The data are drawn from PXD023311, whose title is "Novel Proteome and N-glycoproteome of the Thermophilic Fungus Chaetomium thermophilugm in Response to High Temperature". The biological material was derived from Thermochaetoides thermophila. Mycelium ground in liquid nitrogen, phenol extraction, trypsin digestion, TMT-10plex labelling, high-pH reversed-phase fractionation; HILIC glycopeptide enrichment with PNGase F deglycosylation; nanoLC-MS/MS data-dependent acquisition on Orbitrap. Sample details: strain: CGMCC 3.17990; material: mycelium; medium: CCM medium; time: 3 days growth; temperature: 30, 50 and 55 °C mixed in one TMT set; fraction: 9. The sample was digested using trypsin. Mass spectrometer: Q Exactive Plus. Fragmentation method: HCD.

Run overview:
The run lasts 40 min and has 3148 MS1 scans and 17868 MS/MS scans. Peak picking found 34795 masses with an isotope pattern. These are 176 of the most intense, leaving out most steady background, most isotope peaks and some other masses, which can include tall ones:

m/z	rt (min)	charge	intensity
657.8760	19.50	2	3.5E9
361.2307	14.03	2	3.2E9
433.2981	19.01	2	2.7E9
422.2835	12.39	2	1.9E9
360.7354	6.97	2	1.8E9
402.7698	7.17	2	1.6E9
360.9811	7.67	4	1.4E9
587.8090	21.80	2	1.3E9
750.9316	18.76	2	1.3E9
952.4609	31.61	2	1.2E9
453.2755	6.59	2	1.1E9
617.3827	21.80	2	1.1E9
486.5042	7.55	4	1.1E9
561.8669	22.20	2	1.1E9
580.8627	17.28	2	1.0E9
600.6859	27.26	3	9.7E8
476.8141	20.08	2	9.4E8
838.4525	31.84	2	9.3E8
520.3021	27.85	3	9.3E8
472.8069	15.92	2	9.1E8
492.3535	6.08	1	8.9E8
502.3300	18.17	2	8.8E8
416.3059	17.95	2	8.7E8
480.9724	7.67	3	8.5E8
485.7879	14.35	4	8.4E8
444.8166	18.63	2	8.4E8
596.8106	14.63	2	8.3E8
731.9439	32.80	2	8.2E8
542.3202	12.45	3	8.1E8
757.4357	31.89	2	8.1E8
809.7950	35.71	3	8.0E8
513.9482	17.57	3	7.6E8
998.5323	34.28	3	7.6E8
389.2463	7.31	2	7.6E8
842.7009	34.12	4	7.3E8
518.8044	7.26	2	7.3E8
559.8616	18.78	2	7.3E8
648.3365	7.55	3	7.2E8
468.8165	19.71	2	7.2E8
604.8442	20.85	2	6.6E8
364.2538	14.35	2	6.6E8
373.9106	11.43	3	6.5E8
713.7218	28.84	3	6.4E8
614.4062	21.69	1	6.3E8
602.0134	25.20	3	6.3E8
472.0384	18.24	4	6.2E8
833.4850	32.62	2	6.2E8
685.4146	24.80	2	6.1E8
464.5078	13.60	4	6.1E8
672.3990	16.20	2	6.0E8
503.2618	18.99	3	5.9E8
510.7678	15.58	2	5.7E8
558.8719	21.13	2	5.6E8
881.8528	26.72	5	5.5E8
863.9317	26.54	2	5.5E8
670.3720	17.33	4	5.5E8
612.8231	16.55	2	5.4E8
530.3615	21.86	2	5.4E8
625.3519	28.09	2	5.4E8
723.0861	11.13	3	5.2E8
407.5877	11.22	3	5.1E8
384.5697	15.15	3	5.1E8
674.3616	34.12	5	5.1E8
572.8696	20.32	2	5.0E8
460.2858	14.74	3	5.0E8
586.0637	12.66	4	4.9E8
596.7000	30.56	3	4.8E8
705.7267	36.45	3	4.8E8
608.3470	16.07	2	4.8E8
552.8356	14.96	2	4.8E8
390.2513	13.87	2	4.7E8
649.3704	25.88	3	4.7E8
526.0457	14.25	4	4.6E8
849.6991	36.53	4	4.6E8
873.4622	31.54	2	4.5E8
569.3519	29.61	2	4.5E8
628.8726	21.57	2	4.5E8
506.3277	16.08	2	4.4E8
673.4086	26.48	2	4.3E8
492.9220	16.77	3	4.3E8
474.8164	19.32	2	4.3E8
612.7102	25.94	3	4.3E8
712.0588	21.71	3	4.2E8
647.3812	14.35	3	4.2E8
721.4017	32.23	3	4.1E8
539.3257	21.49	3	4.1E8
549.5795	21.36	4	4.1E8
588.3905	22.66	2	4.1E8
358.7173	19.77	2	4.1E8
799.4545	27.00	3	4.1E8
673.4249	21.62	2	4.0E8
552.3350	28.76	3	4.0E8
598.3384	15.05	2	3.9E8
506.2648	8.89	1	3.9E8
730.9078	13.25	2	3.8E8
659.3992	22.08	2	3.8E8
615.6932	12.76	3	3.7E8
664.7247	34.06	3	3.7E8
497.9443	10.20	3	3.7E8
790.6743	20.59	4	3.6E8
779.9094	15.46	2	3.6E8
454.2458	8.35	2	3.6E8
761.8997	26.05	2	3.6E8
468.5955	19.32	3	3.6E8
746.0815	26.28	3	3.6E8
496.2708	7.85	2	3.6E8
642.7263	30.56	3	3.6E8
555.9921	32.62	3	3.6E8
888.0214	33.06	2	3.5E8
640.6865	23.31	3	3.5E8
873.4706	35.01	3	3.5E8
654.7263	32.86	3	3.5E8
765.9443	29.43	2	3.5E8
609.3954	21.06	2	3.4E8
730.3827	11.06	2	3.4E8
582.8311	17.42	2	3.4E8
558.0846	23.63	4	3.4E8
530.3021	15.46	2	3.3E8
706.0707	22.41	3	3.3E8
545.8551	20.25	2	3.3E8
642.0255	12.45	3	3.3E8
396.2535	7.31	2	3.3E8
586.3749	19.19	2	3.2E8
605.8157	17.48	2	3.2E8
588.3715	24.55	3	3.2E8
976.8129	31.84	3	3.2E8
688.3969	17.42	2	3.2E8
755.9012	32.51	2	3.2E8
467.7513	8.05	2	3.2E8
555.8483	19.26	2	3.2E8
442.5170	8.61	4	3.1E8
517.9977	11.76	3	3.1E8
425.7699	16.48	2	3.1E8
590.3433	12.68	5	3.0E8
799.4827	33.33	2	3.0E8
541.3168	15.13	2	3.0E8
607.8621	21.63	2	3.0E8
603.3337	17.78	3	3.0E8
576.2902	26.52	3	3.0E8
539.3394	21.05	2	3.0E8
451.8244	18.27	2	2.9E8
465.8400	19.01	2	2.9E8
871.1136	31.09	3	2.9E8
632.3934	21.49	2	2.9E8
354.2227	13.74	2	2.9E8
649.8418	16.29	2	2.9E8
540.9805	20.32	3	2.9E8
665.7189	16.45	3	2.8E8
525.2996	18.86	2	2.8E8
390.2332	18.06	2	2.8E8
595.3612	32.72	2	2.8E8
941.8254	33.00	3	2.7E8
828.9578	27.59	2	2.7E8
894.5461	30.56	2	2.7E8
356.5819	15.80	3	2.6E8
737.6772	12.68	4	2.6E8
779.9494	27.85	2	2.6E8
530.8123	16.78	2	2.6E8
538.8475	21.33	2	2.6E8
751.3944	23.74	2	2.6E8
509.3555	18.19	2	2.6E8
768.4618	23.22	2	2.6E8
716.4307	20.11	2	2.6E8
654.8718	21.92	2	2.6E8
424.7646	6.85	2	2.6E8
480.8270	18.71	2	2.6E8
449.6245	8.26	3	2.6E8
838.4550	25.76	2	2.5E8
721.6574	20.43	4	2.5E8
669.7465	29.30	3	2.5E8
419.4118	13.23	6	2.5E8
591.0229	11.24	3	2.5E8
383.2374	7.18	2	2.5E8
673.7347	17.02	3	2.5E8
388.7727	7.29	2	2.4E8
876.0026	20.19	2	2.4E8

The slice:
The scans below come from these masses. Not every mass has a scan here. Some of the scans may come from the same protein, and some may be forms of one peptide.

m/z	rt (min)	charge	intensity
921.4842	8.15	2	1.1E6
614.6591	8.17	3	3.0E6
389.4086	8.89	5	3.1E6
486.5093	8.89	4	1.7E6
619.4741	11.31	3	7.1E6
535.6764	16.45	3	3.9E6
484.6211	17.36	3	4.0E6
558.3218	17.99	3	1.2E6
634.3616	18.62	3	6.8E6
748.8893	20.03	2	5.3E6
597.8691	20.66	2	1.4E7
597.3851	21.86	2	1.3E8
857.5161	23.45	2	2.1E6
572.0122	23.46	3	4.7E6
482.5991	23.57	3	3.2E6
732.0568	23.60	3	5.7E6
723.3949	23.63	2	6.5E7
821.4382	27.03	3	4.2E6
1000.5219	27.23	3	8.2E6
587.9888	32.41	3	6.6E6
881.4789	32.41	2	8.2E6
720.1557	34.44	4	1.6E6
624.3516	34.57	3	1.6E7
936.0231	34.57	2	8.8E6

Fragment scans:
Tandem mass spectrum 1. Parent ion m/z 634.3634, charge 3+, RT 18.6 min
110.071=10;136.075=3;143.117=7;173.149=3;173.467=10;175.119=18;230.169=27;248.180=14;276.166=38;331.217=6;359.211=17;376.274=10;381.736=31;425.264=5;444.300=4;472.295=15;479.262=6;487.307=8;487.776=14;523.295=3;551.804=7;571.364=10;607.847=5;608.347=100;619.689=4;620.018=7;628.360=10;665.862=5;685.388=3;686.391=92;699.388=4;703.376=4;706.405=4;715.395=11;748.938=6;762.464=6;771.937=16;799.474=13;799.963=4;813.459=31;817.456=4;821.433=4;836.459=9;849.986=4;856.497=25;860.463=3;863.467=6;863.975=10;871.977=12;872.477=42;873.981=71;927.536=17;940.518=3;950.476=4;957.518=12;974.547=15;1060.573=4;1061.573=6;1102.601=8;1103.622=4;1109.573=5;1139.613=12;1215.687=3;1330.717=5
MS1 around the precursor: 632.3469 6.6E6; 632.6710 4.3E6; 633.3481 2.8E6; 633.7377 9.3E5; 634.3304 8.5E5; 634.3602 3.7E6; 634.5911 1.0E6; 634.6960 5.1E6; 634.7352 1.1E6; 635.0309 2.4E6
Identified fragments: y1 at 175.12, y2 at 276.17, y4 at 762.46, y4++ at 381.74, y6 at 974.55, y6++ at 487.78, y7++ at 523.30, y8 at 1102.60, y8++ at 551.80, y9 at 1215.69, y9++ at 608.35, y10 at 1330.72, y10++ at 665.86, y11++ at 715.40, y12++ at 771.94, b1 at 359.21, b2 at 472.30, b3 at 571.36, b4 at 686.39, b5 at 799.47, b6 at 856.50, b7 at 927.54, b9 at 1139.61, b10++ at 748.94, b11++ at 813.46, b12++ at 863.98, y5-NH3 at 860.46, y6-NH3 at 957.52, y6-NH3++ at 479.26, a1 at 331.22, a2 at 444.30, p-H2O+++ at 628.36, internal K(+229.16)E at 487.31, internal PDK(+229.16)E at 699.39, internal DK(+229.16)ET at 703.38, tag ion at 230.17
Match: (+229.16)-EIVDLGAPDK(+229.16)ETR - confident
Protein: Peroxisomal ATPase PEX1 (CTHT_0057230, G0SCH3, Chaetomium thermophilum)

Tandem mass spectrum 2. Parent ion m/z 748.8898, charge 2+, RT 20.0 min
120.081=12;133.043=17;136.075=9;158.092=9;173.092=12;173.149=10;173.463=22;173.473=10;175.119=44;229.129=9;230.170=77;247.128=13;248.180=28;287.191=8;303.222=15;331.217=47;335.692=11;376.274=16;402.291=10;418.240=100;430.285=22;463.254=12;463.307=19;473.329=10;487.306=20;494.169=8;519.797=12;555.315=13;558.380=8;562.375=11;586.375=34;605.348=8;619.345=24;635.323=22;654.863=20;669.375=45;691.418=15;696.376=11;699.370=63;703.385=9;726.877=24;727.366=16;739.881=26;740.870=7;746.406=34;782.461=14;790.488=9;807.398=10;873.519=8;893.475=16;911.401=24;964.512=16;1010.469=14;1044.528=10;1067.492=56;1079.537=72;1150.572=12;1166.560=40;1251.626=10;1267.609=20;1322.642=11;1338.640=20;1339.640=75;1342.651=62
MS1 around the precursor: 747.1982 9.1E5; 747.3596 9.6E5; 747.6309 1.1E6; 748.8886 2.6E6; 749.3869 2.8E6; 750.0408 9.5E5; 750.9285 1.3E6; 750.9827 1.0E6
Identified fragments: y1 at 175.12, y4 at 418.24, y8 at 911.40, y9 at 1010.47, y10 at 1067.49, y11 at 1166.56, b1 at 331.22, b2 at 430.29, b3 at 487.31, b4 at 586.38, b5 at 746.41, b6 at 893.48, b7 at 964.51, b8 at 1079.54, b9 at 1150.57, b10 at 1251.63, y1-NH3 at 158.09, y2-NH3 at 229.13, a1 at 303.22, a2 at 402.29, a4 at 558.38, p-H2O++ at 739.88, internal AT at 173.09, internal C(+57.02)FAD at 494.17, imm(F) at 120.08, imm(C(cam)) at 133.04, tag ion at 230.17
Match: (+229.16)-TVGVC(+57.02)FADATAR - confident
Protein: DNA mismatch repair protein msh2-like protein (CTHT_0016610, G0S2B1, Chaetomium thermophilum)

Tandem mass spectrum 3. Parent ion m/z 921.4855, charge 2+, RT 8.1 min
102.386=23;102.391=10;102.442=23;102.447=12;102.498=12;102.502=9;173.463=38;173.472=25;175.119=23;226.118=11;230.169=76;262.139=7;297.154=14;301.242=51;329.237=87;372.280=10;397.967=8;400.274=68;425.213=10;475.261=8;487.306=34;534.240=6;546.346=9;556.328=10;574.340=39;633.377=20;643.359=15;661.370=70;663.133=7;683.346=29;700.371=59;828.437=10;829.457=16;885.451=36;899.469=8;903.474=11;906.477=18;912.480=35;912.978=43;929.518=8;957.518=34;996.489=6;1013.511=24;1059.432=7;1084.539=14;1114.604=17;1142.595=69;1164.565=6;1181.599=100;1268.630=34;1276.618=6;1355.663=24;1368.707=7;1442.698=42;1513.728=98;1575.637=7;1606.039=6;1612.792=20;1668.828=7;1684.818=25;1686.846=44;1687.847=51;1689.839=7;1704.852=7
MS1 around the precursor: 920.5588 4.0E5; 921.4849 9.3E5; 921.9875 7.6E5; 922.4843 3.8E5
Identified fragments: y1 at 175.12, y4 at 475.26, y6 at 700.37, y7 at 828.44, y8 at 885.45, y9 at 1013.51, y10 at 1084.54, y11 at 1181.60, y12 at 1268.63, y13 at 1355.66, y14 at 1442.70, y15 at 1513.73, b1 at 329.24, b2 at 400.27, b3 at 487.31, b4 at 574.34, b5 at 661.37, b7 at 829.46, b8 at 957.52, b10 at 1142.60, y6-NH3 at 683.35, y9-NH3 at 996.49, y11-NH3 at 1164.57, b4-H2O at 556.33, b5-H2O at 643.36, a1 at 301.24, a2 at 372.28, a4 at 546.35, a5 at 633.38, a8 at 929.52, a10 at 1114.60, p-H2O++ at 912.48, p-NH3++ at 912.98, internal QP at 226.12, internal PAQ at 297.15, internal QPQA at 425.21, tag ion at 230.17
Match: (+229.16)-VASSSPAQGQPQAQTR - confident
Protein: Peroxisomal ATPase PEX1 (CTHT_0057230, G0SCH3, Chaetomium thermophilum)

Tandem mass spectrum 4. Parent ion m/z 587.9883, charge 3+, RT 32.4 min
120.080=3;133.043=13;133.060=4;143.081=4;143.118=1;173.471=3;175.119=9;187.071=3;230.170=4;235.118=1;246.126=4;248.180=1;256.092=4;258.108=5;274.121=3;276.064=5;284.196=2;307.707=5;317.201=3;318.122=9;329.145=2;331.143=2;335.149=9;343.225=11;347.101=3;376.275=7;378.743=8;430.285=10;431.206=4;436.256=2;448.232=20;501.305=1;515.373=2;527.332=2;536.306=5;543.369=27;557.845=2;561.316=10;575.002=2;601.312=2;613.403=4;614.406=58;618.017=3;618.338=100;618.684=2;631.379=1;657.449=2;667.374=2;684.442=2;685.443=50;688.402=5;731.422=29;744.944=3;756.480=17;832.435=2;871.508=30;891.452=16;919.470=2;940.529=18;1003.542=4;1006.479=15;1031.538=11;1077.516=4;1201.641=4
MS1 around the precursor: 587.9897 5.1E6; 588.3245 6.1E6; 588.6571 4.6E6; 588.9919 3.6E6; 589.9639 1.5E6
Identified fragments: y1 at 175.12, y2 at 335.15, y3 at 448.23, y4 at 561.32, y5 at 618.34, y6 at 731.42, y7 at 891.45, y8 at 1006.48, y9 at 1077.52, b1 at 317.20, b2 at 430.29, b3 at 543.37, b4 at 614.41, b5 at 685.44, b6 at 756.48, b7 at 871.51, b8 at 1031.54, b10 at 1201.64, y2-NH3 at 318.12, y3-NH3 at 431.21, y5-NH3 at 601.31, a3 at 515.37, a5 at 657.45, a8 at 1003.54, internal AA at 143.08, internal AD at 187.07, internal C(+57.02)L-CO at 246.13, internal AAD at 258.11, internal C(+57.02)L at 274.12, internal DC(+57.02) at 276.06, internal LGI at 284.20, internal AAAD at 329.15, internal C(+57.02)LG at 331.14, internal ADC(+57.02) at 347.10, imm(C(cam)) at 133.04, tag ion at 230.17
Match: (+229.16)-SLLAAADC(+57.02)LGIIC(+57.02)R - confident
Protein: Putative mRNA transport regulator (Mtr10) protein (CTHT_0038270, G0S8J1, Chaetomium thermophilum)

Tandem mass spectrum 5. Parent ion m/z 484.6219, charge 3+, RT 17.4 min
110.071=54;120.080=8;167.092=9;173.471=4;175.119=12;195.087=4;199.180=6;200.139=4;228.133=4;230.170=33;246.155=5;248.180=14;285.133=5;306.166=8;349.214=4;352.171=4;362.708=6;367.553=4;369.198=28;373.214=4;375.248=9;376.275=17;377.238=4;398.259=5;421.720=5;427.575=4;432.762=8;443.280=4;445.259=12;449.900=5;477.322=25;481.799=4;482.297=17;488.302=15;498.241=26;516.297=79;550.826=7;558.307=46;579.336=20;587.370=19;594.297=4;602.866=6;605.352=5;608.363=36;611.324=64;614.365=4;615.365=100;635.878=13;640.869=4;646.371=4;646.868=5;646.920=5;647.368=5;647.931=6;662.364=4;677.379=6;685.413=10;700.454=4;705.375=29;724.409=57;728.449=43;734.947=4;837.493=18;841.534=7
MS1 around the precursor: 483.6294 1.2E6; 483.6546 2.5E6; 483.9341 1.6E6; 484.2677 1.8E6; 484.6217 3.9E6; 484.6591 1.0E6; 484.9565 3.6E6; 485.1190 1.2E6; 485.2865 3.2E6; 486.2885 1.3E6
Identified fragments: y1 at 175.12, y2 at 369.20, y3 at 498.24, y4 at 611.32, y4++ at 306.17, y5 at 724.41, y5++ at 362.71, y6 at 837.49, b3 at 445.26, b4 at 516.30, b5 at 615.37, b6 at 728.45, b7 at 841.53, y2-NH3 at 352.17, y4-NH3 at 594.30, a4 at 488.30, a5 at 587.37, a6 at 700.45, internal GAV at 228.13, imm(H) at 110.07, tag ion at 230.17
Match: (+229.16)-TGGAVIILEH(+57.02)R - probable
Protein: Serine-type peptidase-like protein (CTHT_0045610, G0S9E9, Chaetomium thermophilum)

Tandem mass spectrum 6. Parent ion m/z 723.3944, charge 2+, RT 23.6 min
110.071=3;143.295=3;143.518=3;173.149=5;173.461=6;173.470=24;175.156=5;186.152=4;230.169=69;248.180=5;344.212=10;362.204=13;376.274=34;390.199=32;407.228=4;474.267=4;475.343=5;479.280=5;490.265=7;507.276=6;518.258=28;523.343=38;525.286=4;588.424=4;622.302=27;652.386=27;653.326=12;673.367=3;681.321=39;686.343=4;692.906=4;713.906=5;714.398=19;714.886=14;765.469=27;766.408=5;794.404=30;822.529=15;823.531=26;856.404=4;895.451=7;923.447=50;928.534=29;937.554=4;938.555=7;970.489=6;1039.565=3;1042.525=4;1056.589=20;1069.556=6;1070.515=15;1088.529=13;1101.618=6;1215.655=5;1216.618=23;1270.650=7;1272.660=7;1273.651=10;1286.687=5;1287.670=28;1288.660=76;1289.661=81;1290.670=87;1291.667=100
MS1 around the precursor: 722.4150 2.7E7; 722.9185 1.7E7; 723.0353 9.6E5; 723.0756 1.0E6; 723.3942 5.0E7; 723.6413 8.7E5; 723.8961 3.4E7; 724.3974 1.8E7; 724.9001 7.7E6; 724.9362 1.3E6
Identified fragments: y1 at 376.27, y2 at 523.34, y3 at 652.39, y4 at 765.47, y5 at 928.53, y6 at 1056.59, b1 at 390.20, b2 at 518.26, b3 at 681.32, b4 at 794.40, b5 at 923.45, b6 at 1070.52, y6-NH3 at 1039.57, a1 at 362.20, a2 at 490.27, a3 at 653.33, a4 at 766.41, a5 at 895.45, a6 at 1042.53, p-NH3++ at 714.89, tag ion at 230.17
Match: (+229.16)-C(+57.02)QYLEFK(+229.16) - confident
Protein: NADH dehydrogenase [ubiquinone] 1 beta subcomplex subunit 7 (CTHT_0042030, G0SAE9, Chaetomium thermophilum)

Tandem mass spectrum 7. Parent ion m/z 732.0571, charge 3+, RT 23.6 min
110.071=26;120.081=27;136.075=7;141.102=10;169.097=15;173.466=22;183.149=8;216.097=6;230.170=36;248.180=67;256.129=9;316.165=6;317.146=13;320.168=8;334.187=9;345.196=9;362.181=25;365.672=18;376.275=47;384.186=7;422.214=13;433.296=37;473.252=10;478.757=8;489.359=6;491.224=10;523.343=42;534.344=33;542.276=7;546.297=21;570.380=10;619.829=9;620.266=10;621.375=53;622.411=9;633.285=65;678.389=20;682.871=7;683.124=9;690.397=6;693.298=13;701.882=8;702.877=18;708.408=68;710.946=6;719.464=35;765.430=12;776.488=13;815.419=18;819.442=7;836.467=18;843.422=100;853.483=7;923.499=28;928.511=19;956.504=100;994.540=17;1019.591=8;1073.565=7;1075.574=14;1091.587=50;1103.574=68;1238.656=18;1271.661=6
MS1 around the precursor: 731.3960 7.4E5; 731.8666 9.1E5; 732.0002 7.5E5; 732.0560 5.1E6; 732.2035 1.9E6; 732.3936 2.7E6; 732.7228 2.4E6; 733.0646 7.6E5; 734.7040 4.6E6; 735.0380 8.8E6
Identified fragments: y1 at 376.28, y2 at 433.30, y3 at 534.34, y4 at 621.38, y5 at 708.41, y6 at 836.47, y7 at 923.50, y8 at 994.54, y9 at 1091.59, y9++ at 546.30, y10 at 1238.66, y10++ at 619.83, b1 at 345.20, b2 at 473.25, b3 at 633.29, b5 at 843.42, b6 at 956.50, b7 at 1103.57, b9 at 1271.66, y5-H2O at 690.40, y6-NH3 at 819.44, a6 at 928.51, a7 at 1075.57, internal PA-CO at 141.10, internal PA at 169.10, internal SQ at 216.10, internal PAS at 256.13, internal FPA at 316.17, internal PASQ at 384.19, imm(F) at 120.08, tag ion at 230.17
Match: (+229.16)-N(+0.98)QC(+57.02)PLIFPASQSSTGK(+229.16) - probable
Protein: Serine-type peptidase-like protein (CTHT_0045610, G0S9E9, Chaetomium thermophilum)

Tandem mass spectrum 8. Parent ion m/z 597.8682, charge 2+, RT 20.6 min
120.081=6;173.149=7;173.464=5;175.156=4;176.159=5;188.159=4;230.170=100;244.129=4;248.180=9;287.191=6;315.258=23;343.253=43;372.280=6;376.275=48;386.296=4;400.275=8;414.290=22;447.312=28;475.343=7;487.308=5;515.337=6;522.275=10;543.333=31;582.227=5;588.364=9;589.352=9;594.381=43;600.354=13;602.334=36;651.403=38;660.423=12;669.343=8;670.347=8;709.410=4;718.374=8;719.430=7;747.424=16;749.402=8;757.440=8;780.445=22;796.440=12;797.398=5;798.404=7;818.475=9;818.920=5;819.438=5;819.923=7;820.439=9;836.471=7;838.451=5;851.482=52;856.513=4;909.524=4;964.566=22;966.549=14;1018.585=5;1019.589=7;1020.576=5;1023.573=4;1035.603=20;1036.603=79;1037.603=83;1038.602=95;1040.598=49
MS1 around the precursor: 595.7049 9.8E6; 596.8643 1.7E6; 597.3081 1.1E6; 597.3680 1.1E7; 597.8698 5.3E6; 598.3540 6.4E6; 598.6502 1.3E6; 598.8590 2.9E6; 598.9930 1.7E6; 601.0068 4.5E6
Identified fragments: y1 at 376.28, y2 at 447.31, y3 at 594.38, y4 at 651.40, y5 at 780.45, y6 at 851.48, b1 at 343.25, b2 at 414.29, b3 at 543.33, b4 at 600.35, b5 at 747.42, a1 at 315.26, a2 at 386.30, a3 at 515.34, a5 at 719.43, p-H2O++ at 588.36, imm(F) at 120.08, tag ion at 230.17
Match: (+229.16)-LAEGFAK(+229.16) with an M+1 precursor - confident
Protein: Putative mRNA transport regulator (Mtr10) protein (CTHT_0038270, G0S8J1, Chaetomium thermophilum)

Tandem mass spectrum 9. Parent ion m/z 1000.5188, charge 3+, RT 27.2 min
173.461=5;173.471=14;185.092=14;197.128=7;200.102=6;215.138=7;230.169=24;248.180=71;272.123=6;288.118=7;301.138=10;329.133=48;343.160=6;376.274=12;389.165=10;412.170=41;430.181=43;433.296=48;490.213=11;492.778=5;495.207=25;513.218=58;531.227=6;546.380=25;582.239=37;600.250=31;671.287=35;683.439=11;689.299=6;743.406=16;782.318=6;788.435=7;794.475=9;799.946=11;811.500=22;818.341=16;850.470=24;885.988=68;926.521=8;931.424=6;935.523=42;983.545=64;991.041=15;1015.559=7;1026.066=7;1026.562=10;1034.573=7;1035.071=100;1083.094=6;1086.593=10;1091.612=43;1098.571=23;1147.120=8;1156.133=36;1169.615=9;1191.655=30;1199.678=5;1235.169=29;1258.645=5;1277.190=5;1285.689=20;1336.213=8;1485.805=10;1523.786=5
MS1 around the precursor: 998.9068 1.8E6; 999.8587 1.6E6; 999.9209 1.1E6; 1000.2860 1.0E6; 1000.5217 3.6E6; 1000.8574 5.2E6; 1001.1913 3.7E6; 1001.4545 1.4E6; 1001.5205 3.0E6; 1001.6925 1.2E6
Identified fragments: no ion series assigned
Match: no reliable match

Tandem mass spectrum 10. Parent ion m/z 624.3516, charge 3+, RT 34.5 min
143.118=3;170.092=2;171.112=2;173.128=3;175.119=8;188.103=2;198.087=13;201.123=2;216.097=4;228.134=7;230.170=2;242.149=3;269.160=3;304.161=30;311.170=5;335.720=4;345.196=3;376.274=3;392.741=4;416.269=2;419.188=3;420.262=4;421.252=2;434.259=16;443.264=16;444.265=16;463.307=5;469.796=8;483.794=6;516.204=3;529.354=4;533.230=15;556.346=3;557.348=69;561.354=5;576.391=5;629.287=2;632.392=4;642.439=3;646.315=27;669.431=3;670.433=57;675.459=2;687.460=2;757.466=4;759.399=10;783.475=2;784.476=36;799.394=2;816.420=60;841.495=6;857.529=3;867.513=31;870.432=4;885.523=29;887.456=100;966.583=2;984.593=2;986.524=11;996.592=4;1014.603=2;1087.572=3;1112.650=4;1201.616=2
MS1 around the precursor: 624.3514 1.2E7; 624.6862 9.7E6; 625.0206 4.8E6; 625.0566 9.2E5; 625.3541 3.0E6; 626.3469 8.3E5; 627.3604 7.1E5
Identified fragments: y1 at 175.12, y2 at 304.16, y3 at 419.19, y4 at 533.23, y5 at 646.32, y6 at 759.40, y7 at 816.42, y8 at 887.46, y9 at 986.52, y10 at 1087.57, y11 at 1201.62, b1 at 345.20, b2 at 444.27, b3 at 557.35, b4 at 670.43, b5 at 784.48, b6 at 885.52, b7 at 984.59, b9 at 1112.65, y4-NH3 at 516.20, y5-NH3 at 629.29, y7-NH3 at 799.39, y8-NH3 at 870.43, b6-H2O at 867.51, b7-H2O at 966.58, a2 at 416.27, a3 at 529.35, a4 at 642.44, a6 at 857.53, internal VA-CO at 143.12, internal VA at 171.11, internal TV-CO at 173.13, internal NT-CO at 188.10, internal NT-H2O at 198.09, internal TV at 201.12, internal NT at 216.10, internal IN at 228.13, internal AGL at 242.15, tag ion at 230.17
Match: (+229.16)-DVIINTVAGLINDER - confident
Protein: THUMP domain-containing protein (CTHT_0048500, G0SB11, Chaetomium thermophilum)

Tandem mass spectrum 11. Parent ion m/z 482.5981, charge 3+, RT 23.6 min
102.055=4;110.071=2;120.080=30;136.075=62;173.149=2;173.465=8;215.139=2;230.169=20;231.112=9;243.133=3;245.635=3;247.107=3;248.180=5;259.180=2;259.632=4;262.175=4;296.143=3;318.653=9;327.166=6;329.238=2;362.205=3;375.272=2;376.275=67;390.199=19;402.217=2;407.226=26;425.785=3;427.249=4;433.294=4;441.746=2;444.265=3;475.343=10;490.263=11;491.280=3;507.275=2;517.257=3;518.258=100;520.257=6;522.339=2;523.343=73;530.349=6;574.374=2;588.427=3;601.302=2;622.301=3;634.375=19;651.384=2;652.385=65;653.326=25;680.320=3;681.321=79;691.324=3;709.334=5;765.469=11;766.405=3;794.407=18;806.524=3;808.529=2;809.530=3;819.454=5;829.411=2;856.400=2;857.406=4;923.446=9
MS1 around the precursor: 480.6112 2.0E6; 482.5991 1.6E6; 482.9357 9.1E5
Same neutral mass as scan 6, in a different charge state and at about the same time. Shared peaks include that scan's b2, b3, b4, b5, y1, y2, y3 and y4.
Identified fragments: y1 at 376.28, y2 at 523.34, y2++ at 262.18, y3 at 652.39, y4 at 765.47, b1 at 390.20, b2 at 518.26, b3 at 681.32, b4 at 794.41, b5 at 923.45, y3-H2O at 634.38, a1 at 362.21, a2 at 490.26, a3 at 653.33, a4 at 766.41, internal LE-CO at 215.14, internal LE at 243.13, imm(E) at 102.06, imm(F) at 120.08, imm(Y) at 136.08, tag ion at 230.17
Match: (+229.16)-C(+57.02)QYLEFK(+229.16) - confident
Protein: NADH dehydrogenase [ubiquinone] 1 beta subcomplex subunit 7 (CTHT_0042030, G0SAE9, Chaetomium thermophilum)

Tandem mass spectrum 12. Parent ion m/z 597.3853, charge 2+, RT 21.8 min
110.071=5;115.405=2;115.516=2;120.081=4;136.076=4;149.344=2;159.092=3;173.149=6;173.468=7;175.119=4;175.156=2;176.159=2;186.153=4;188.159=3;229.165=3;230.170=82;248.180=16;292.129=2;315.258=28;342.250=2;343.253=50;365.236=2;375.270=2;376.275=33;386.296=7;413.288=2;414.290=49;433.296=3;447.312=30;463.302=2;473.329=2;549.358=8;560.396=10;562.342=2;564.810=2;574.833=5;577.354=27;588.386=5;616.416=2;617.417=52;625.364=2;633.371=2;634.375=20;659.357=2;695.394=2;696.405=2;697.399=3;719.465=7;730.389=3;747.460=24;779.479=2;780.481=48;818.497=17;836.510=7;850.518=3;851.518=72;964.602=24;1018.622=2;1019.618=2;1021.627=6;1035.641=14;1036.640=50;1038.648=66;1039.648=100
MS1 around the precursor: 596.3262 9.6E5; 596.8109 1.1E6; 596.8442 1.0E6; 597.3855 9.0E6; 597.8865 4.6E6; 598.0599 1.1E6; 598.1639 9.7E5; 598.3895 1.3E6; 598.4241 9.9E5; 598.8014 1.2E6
Identified fragments: y1 at 376.28, y2 at 447.31, y3 at 560.40, y4 at 617.42, y5 at 780.48, y6 at 851.52, b1 at 343.25, b2 at 414.29, b3 at 577.35, b4 at 634.38, b5 at 747.46, b6 at 818.50, a1 at 315.26, a2 at 386.30, a3 at 549.36, a5 at 719.47, p-H2O++ at 588.39, internal AYG at 292.13, imm(Y) at 136.08, tag ion at 230.17
Match: (+229.16)-LAYGLAK(+229.16) - confident
Protein: Serine-type peptidase-like protein (CTHT_0045610, G0S9E9, Chaetomium thermophilum)

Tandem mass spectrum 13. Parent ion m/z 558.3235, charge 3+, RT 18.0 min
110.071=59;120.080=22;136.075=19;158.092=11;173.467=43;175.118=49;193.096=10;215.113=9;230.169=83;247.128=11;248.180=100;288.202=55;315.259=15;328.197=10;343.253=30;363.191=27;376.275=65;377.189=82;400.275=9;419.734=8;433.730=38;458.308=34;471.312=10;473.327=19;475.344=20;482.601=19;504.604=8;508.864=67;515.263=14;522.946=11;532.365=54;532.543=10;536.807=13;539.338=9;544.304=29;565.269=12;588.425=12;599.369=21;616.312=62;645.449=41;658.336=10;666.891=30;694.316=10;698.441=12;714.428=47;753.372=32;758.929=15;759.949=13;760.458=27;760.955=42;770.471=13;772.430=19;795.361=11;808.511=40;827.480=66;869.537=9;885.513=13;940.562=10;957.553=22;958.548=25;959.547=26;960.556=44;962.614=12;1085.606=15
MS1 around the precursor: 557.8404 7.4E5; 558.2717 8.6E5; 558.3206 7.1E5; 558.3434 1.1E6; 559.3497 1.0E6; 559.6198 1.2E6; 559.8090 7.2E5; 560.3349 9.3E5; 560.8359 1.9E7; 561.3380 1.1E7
Identified fragments: no ion series assigned
Match: no peptide assigned

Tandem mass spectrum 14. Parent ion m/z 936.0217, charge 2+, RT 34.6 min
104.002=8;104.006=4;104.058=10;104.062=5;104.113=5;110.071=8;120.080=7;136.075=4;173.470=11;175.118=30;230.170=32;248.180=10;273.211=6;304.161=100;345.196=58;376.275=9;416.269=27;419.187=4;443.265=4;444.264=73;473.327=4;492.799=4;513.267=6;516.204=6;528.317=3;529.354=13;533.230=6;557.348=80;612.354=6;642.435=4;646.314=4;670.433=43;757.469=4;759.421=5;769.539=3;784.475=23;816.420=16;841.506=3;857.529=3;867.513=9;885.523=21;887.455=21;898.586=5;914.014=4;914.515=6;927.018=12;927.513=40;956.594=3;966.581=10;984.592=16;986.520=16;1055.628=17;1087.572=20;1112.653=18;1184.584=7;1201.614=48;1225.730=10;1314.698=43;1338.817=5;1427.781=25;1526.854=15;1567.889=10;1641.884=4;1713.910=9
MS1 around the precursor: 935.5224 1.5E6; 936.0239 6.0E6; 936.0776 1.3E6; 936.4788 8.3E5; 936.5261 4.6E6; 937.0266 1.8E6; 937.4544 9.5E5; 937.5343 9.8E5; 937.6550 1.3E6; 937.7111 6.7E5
Same neutral mass as scan 10, in a different charge state and at about the same time. The peaks in common include scan 10's y3, y4, y5, y7, y8, y9, y10 and y11.
Identified fragments: y1 at 175.12, y2 at 304.16, y3 at 419.19, y4 at 533.23, y5 at 646.31, y7 at 816.42, y8 at 887.46, y9 at 986.52, y10 at 1087.57, y11 at 1201.61, y12 at 1314.70, y13 at 1427.78, y14 at 1526.85, b1 at 345.20, b2 at 444.26, b3 at 557.35, b4 at 670.43, b5 at 784.48, b6 at 885.52, b7 at 984.59, b8 at 1055.63, b9 at 1112.65, b10 at 1225.73, b11 at 1338.82, b13 at 1567.89, y4-NH3 at 516.20, y11-NH3 at 1184.58, b6-H2O at 867.51, b7-H2O at 966.58, a2 at 416.27, a3 at 529.35, a4 at 642.44, a6 at 857.53, a7 at 956.59, p-H2O++ at 927.02, p-NH3++ at 927.51, tag ion at 230.17
Match: (+229.16)-DVIINTVAGLINDER - confident
Protein: THUMP domain-containing protein (CTHT_0048500, G0SB11, Chaetomium thermophilum)

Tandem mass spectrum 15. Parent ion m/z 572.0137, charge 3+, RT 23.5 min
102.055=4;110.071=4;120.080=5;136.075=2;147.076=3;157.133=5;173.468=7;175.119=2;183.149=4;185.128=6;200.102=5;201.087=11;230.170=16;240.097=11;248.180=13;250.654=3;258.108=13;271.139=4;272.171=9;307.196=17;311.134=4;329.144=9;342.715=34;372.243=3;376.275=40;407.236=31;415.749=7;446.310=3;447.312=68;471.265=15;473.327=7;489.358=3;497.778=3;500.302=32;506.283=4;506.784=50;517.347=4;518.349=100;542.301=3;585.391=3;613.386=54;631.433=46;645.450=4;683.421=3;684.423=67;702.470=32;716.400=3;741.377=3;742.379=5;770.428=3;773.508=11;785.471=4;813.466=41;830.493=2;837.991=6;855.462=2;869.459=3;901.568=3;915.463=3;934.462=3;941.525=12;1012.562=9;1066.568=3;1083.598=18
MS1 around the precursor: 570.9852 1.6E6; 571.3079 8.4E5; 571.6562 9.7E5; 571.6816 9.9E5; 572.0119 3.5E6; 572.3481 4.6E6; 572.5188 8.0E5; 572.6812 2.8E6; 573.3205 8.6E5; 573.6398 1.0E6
Identified fragments: y1 at 376.28, y2 at 447.31, y3 at 518.35, y4 at 631.43, y5 at 702.47, y6 at 773.51, y7 at 901.57, b2 at 372.24, b3 at 500.30, b4 at 613.39, b5 at 684.42, b6 at 813.47, b7 at 941.53, b8 at 1012.56, b9 at 1083.60, b9-NH3 at 1066.57, a4 at 585.39, a6 at 785.47, internal LA-CO at 157.13, internal LA at 185.13, internal AQ at 200.10, internal AE at 201.09, internal EQ-H2O at 240.10, internal EQ at 258.11, internal QAA at 271.14, internal AEQ-H2O at 311.13, internal AEQ at 329.14, imm(E) at 102.06, tag ion at 230.17
Match: (+229.16)-AAQLAEQAAIAAK(+229.16) - confident
Protein: Peroxisomal ATPase PEX1 (CTHT_0057230, G0SCH3, Chaetomium thermophilum)

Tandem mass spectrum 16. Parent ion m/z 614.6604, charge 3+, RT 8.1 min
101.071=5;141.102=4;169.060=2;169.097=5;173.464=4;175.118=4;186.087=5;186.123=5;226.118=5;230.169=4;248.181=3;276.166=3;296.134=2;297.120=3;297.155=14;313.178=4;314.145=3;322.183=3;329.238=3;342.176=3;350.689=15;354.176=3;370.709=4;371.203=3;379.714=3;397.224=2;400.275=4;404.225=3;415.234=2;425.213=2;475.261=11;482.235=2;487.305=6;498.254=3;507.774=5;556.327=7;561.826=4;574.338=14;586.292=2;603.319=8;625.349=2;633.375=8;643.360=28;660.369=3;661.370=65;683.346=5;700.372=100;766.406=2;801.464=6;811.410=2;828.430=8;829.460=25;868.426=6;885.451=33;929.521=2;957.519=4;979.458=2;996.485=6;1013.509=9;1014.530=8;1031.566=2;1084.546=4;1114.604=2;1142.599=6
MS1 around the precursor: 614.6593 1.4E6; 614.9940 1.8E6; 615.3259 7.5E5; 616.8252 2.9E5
Same neutral mass as scan 3, in a different charge state and at about the same time. Shared peaks include scan 3's b10, y1, y4, y6, y7, y8, y9 and y10.
Identified fragments: y1 at 175.12, y2 at 276.17, y3 at 404.23, y4 at 475.26, y5 at 603.32, y6 at 700.37, y6++ at 350.69, y7 at 828.43, y8 at 885.45, y9 at 1013.51, y10 at 1084.55, b1 at 329.24, b2 at 400.28, b3 at 487.31, b4 at 574.34, b5 at 661.37, b7 at 829.46, b8 at 957.52, b9 at 1014.53, b10 at 1142.60, y5-NH3 at 586.29, y6-NH3 at 683.35, y6-NH3++ at 342.18, y7-NH3 at 811.41, y8-NH3 at 868.43, y9-NH3 at 996.49, y9-H2O++ at 498.25, b4-H2O at 556.33, b5-H2O at 643.36, a5 at 633.38, a7 at 801.46, a8 at 929.52, a10 at 1114.60, internal PA-CO at 141.10, internal PA at 169.10, internal QG at 186.09, internal QP at 226.12, internal PAQ at 297.16, internal QGQ at 314.15, internal QPQ at 354.18, internal QPQA at 425.21, internal PAQGQ at 482.24, imm(Q) at 101.07, tag ion at 230.17
Match: (+229.16)-VASSSPAQGQPQAQTR - confident
Protein: Peroxisomal ATPase PEX1 (CTHT_0057230, G0SCH3, Chaetomium thermophilum)

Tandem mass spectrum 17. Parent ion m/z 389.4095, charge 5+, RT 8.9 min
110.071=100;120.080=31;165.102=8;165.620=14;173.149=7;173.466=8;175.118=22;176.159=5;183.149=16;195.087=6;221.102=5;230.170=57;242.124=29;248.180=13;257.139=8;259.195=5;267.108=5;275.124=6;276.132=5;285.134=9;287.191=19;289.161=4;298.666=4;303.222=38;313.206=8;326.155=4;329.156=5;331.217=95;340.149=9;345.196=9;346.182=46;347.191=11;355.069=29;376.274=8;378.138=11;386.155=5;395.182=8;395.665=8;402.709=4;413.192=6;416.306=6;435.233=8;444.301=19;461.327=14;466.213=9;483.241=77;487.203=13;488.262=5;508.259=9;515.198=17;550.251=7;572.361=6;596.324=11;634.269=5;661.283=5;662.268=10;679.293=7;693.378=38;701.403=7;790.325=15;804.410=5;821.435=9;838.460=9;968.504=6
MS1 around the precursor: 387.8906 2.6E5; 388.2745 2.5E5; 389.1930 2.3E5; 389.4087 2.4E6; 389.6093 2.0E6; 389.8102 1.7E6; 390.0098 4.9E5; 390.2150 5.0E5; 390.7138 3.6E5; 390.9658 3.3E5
Identified fragments: y1 at 175.12, y2 at 289.16, y3 at 346.18, y4 at 483.24, y4++ at 242.12, y5 at 596.32, y5++ at 298.67, y6 at 693.38, y6++ at 347.19, y7 at 821.44, y8 at 968.50, b1 at 331.22, b2 at 444.30, b3 at 572.36, b4 at 701.40, b5 at 838.46, b6++ at 488.26, y3-NH3 at 329.16, y4-NH3 at 466.21, y7-NH3 at 804.41, y7-NH3++ at 402.71, a1 at 303.22, a2 at 416.31, internal HG at 195.09, internal HF-CO at 257.14, internal EH at 267.11, internal HH at 275.12, internal FQ at 276.13, internal HF at 285.13, internal HFQ at 413.19, internal HHFQ at 550.25, imm(H) at 110.07, imm(F) at 120.08, tag ion at 230.17
Match: (+229.16)-TLQEHHFQPIHGNR - confident
Protein: PAN2-PAN3 deadenylation complex subunit PAN3 (PAN3, G0S0Y3, Chaetomium thermophilum)

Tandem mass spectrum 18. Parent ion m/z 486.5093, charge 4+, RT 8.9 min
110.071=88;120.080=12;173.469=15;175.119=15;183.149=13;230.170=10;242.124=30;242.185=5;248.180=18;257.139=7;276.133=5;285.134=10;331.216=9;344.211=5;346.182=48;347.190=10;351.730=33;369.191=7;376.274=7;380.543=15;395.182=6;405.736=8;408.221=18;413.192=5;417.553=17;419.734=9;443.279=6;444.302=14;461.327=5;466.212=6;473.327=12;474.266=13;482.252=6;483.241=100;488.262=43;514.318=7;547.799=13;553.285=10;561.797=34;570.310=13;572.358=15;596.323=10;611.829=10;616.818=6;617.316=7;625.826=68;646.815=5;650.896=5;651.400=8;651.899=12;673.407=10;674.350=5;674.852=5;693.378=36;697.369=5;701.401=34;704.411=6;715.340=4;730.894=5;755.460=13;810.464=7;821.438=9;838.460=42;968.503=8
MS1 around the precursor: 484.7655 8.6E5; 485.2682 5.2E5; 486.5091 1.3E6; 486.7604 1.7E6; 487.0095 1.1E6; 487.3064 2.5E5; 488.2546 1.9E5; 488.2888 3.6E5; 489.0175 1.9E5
Same neutral mass as scan 17, in a different charge state and at about the same time. The peaks in common include scan 17's y3, y4, y4++, y5, y6, y6++, y7 and y8.
Identified fragments: y1 at 175.12, y3 at 346.18, y4 at 483.24, y4++ at 242.12, y5 at 596.32, y6 at 693.38, y6++ at 347.19, y7 at 821.44, y8 at 968.50, y9++ at 553.29, y9+++ at 369.19, b1 at 331.22, b2 at 444.30, b3 at 572.36, b4 at 701.40, b5 at 838.46, b5++ at 419.73, b6++ at 488.26, b7++ at 561.80, b8++ at 625.83, b8+++ at 417.55, b9++ at 674.35, b10++ at 730.89, y4-NH3 at 466.21, b8-H2O++ at 616.82, b8-NH3++ at 617.32, a4 at 673.41, a5 at 810.46, p-NH3++++ at 482.25, internal HF-CO at 257.14, internal FQ at 276.13, internal HF at 285.13, internal HFQ at 413.19, imm(H) at 110.07, imm(F) at 120.08, tag ion at 230.17, b9++ isotope at 674.85
Match: (+229.16)-TLQEHHFQPIHGNR - confident
Protein: PAN2-PAN3 deadenylation complex subunit PAN3 (PAN3, G0S0Y3, Chaetomium thermophilum)

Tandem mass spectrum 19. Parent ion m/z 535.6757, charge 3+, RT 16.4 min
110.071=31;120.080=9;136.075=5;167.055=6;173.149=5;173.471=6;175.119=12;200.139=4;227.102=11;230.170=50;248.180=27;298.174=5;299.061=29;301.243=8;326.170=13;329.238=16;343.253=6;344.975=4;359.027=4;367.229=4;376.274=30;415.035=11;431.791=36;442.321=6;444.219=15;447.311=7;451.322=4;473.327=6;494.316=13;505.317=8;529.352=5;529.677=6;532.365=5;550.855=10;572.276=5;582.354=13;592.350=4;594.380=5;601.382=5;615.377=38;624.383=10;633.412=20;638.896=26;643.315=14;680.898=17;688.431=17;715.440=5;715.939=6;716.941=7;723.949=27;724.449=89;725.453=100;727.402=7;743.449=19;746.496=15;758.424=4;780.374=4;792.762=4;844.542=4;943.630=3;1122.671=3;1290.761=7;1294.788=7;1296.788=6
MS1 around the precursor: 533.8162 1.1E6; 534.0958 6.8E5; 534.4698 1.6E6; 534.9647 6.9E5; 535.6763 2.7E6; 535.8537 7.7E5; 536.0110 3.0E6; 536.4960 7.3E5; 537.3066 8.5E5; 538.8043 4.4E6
Identified fragments: y1 at 376.27, y2 at 505.32, y3++ at 431.79, y6++ at 582.35, y7++ at 638.90, b1 at 329.24, b2 at 442.32, b3 at 529.35, b5 at 743.45, b6++ at 550.86, b7++ at 615.38, a1 at 301.24, p-H2O+++ at 529.68, tag ion at 230.17
Match: (+229.16)-VLSVDK(+229.16)EK(+229.16) - confident
Protein: rRNA biogenesis protein RRP5 (CTHT_0026810, G0S6T5, Chaetomium thermophilum)

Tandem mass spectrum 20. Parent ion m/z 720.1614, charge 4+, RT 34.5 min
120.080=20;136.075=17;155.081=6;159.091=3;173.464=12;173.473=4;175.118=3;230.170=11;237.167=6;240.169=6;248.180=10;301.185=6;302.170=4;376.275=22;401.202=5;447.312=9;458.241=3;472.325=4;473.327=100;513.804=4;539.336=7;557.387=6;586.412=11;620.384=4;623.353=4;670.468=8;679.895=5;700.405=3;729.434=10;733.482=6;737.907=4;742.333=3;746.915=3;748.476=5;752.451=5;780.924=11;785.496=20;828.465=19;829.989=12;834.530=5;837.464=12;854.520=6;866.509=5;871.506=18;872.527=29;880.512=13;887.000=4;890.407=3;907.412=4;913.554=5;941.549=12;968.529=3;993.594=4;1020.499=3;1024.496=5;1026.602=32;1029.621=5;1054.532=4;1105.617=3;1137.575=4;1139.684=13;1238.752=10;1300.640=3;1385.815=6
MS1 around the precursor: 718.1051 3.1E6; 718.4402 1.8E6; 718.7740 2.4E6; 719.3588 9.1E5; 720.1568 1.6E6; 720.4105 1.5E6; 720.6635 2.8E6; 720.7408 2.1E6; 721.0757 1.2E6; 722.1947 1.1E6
Identified fragments: y1 at 376.28, y2 at 473.33, y2++ at 237.17, y3 at 586.41, y4 at 733.48, y5 at 834.53, y12++ at 746.92, b3 at 557.39, b4 at 670.47, b5 at 785.50, b6 at 872.53, b8 at 1026.60, b9 at 1139.68, b10 at 1238.75, b11 at 1385.82, y12-H2O++ at 737.91, b6-H2O at 854.52, internal PG at 155.08, imm(F) at 120.08, tag ion at 230.17
Match: (+229.16)-LTLLDSPGIVFPSTASSQTFIPK(+229.16) - confident
Protein: Putative GTP binding protein (CTHT_0059920, G0SEW3, Chaetomium thermophilum)
Likely also present: (+229.16)-DFLTGTC(+57.02)LYLTSLAK(+229.16)/3 at m/z 721.07, with y2 at 447.31, y5 at 748.48, b7 at 1024.50, b8 at 1137.58, b9 at 1300.64

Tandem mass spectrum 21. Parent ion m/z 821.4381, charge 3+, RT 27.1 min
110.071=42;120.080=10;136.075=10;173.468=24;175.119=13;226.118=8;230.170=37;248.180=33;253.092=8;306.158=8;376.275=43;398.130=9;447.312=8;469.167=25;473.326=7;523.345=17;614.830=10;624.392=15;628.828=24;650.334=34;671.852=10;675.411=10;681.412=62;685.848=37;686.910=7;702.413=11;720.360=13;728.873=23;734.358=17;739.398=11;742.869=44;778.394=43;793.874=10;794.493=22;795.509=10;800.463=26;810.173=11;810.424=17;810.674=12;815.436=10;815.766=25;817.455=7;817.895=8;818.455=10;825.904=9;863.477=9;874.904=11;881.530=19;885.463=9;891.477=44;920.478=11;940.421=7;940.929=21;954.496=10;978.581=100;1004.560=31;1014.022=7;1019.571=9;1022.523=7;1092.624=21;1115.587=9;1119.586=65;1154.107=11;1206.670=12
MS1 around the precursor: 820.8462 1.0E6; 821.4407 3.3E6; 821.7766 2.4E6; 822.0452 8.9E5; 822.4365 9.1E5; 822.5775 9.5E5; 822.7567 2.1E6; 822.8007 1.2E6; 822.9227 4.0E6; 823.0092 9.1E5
Identified fragments: y1 at 376.28, y2 at 523.35, y3 at 624.39, y4 at 681.41, y5 at 794.49, y6 at 881.53, y7 at 978.58, y8 at 1092.62, y9 at 1206.67, b4 at 650.33, b5 at 778.39, b6 at 891.48, b7 at 1004.56, b8 at 1119.59, b9++ at 628.83, b10++ at 685.85, b11++ at 742.87, b11-NH3++ at 734.36, b13-H2O++ at 825.90, a6 at 863.48, p-H2O+++ at 815.44, p-NH3+++ at 815.77, internal DH at 253.09, imm(H) at 110.07, imm(F) at 120.08, tag ion at 230.17
Match: (+229.16)-GTFDQLIDHNNPSLGTFK(+229.16) - confident
Protein: Serine-type peptidase-like protein (CTHT_0045610, G0S9E9, Chaetomium thermophilum)

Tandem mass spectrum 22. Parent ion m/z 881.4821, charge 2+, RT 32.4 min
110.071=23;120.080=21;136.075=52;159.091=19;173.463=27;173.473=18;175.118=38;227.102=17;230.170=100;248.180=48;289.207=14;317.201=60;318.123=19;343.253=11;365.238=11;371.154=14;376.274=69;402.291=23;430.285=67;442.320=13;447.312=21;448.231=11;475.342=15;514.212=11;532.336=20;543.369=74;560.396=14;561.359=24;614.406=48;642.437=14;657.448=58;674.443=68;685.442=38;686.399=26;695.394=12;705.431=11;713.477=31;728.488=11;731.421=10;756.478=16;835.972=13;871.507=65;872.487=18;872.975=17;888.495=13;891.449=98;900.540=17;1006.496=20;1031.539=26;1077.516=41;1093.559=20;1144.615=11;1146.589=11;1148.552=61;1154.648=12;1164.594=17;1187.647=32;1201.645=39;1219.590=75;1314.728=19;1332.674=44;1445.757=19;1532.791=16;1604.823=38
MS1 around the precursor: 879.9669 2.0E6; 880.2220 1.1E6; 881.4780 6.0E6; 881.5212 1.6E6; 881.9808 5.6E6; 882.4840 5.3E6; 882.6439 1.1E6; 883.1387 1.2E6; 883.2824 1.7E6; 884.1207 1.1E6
The same neutral mass as scan 4, at another charge and at about the same time. Recurring here: that scan's b7, b8, b10, y1, y3, y6, y7 and y9.
Identified fragments: y1 at 175.12, y3 at 448.23, y6 at 731.42, y7 at 891.45, y9 at 1077.52, y10 at 1148.55, y11 at 1219.59, y12 at 1332.67, y13 at 1445.76, b1 at 317.20, b2 at 430.29, b3 at 543.37, b4 at 614.41, b5 at 685.44, b6 at 756.48, b7 at 871.51, b8 at 1031.54, b9 at 1144.62, b10 at 1201.65, b11 at 1314.73, y2-NH3 at 318.12, a1 at 289.21, a2 at 402.29, a5 at 657.45, a6 at 728.49, tag ion at 230.17
Match: (+229.16)-SLLAAADC(+57.02)LGIIC(+57.02)R - confident
Protein: Putative mRNA transport regulator (Mtr10) protein (CTHT_0038270, G0S8J1, Chaetomium thermophilum)

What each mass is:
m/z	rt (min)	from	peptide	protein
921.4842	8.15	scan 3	(+229.16)-VASSSPAQGQPQAQTR	Peroxisomal ATPase PEX1 (G0SCH3)
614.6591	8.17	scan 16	(+229.16)-VASSSPAQGQPQAQTR	Peroxisomal ATPase PEX1 (G0SCH3)
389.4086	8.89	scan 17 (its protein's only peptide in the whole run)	(+229.16)-TLQEHHFQPIHGNR	PAN3 (rests on one peptide)
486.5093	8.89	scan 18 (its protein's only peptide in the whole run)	(+229.16)-TLQEHHFQPIHGNR	PAN3 (rests on one peptide)
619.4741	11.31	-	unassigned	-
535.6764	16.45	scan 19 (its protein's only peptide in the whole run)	(+229.16)-VLSVDK(+229.16)EK(+229.16)	rRNA biogenesis protein RRP5 (G0S6T5) (rests on one peptide)
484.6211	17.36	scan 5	(+229.16)-TGGAVIILEH(+57.02)R	Serine-type peptidase-like protein (G0S9E9)
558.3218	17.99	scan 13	unassigned	-
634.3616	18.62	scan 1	(+229.16)-EIVDLGAPDK(+229.16)ETR	Peroxisomal ATPase PEX1 (G0SCH3)
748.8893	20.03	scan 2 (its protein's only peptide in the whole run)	(+229.16)-TVGVC(+57.02)FADATAR	DNA mismatch repair protein msh2-like protein (G0S2B1) (rests on one peptide)
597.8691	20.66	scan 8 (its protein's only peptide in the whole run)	(+229.16)-LAEGFAK(+229.16) with an M+1 precursor	Putative mRNA transport regulator (Mtr10) protein (G0S8J1) (rests on one peptide)
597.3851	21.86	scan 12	(+229.16)-LAYGLAK(+229.16)	Serine-type peptidase-like protein (G0S9E9)
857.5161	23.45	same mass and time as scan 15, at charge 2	(+229.16)-AAQLAEQAAIAAK(+229.16)	Peroxisomal ATPase PEX1 (G0SCH3)
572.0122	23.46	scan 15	(+229.16)-AAQLAEQAAIAAK(+229.16)	Peroxisomal ATPase PEX1 (G0SCH3)
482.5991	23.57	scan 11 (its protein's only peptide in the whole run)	(+229.16)-C(+57.02)QYLEFK(+229.16)	NADH dehydrogenase [ubiquinone] 1 beta subcomplex subunit 7 (G0SAE9) (rests on one peptide)
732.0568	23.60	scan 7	(+229.16)-N(+0.98)QC(+57.02)PLIFPASQSSTGK(+229.16)	Serine-type peptidase-like protein (G0S9E9)
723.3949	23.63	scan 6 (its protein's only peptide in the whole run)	(+229.16)-C(+57.02)QYLEFK(+229.16)	NADH dehydrogenase [ubiquinone] 1 beta subcomplex subunit 7 (G0SAE9) (rests on one peptide)
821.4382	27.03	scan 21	(+229.16)-GTFDQLIDHNNPSLGTFK(+229.16)	Serine-type peptidase-like protein (G0S9E9)
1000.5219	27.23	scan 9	unassigned	-
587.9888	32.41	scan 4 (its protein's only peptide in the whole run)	(+229.16)-SLLAAADC(+57.02)LGIIC(+57.02)R	Putative mRNA transport regulator (Mtr10) protein (G0S8J1) (rests on one peptide)
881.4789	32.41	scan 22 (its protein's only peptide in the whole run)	(+229.16)-SLLAAADC(+57.02)LGIIC(+57.02)R	Putative mRNA transport regulator (Mtr10) protein (G0S8J1) (rests on one peptide)
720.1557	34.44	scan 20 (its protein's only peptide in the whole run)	(+229.16)-LTLLDSPGIVFPSTASSQTFIPK(+229.16)	Putative GTP binding protein (G0SEW3) (rests on one peptide)
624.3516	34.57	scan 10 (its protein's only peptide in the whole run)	(+229.16)-DVIINTVAGLINDER	THUMP domain-containing protein (G0SB11) (rests on one peptide)
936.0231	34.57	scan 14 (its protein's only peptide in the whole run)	(+229.16)-DVIINTVAGLINDER	THUMP domain-containing protein (G0SB11) (rests on one peptide)

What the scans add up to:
- Scans 1, 3, 15 and 16: 3 peptides of Peroxisomal ATPase PEX1 (CTHT_0057230, G0SCH3, Chaetomium thermophilum). These scans cover residues 52-67, 710-722 and 1156-1168 of its 1266 residues.
- Scans 4, 8 and 22: 2 peptides of Putative mRNA transport regulator (Mtr10) protein (CTHT_0038270, G0S8J1, Chaetomium thermophilum). These scans cover residues 240-253 and 687-693 of its 954 residues.
- Scans 5, 7, 12 and 21: 4 peptides of Serine-type peptidase-like protein (CTHT_0045610, G0S9E9, Chaetomium thermophilum). These scans cover residues 52-69, 117-127 and 421-443 of its 551 residues.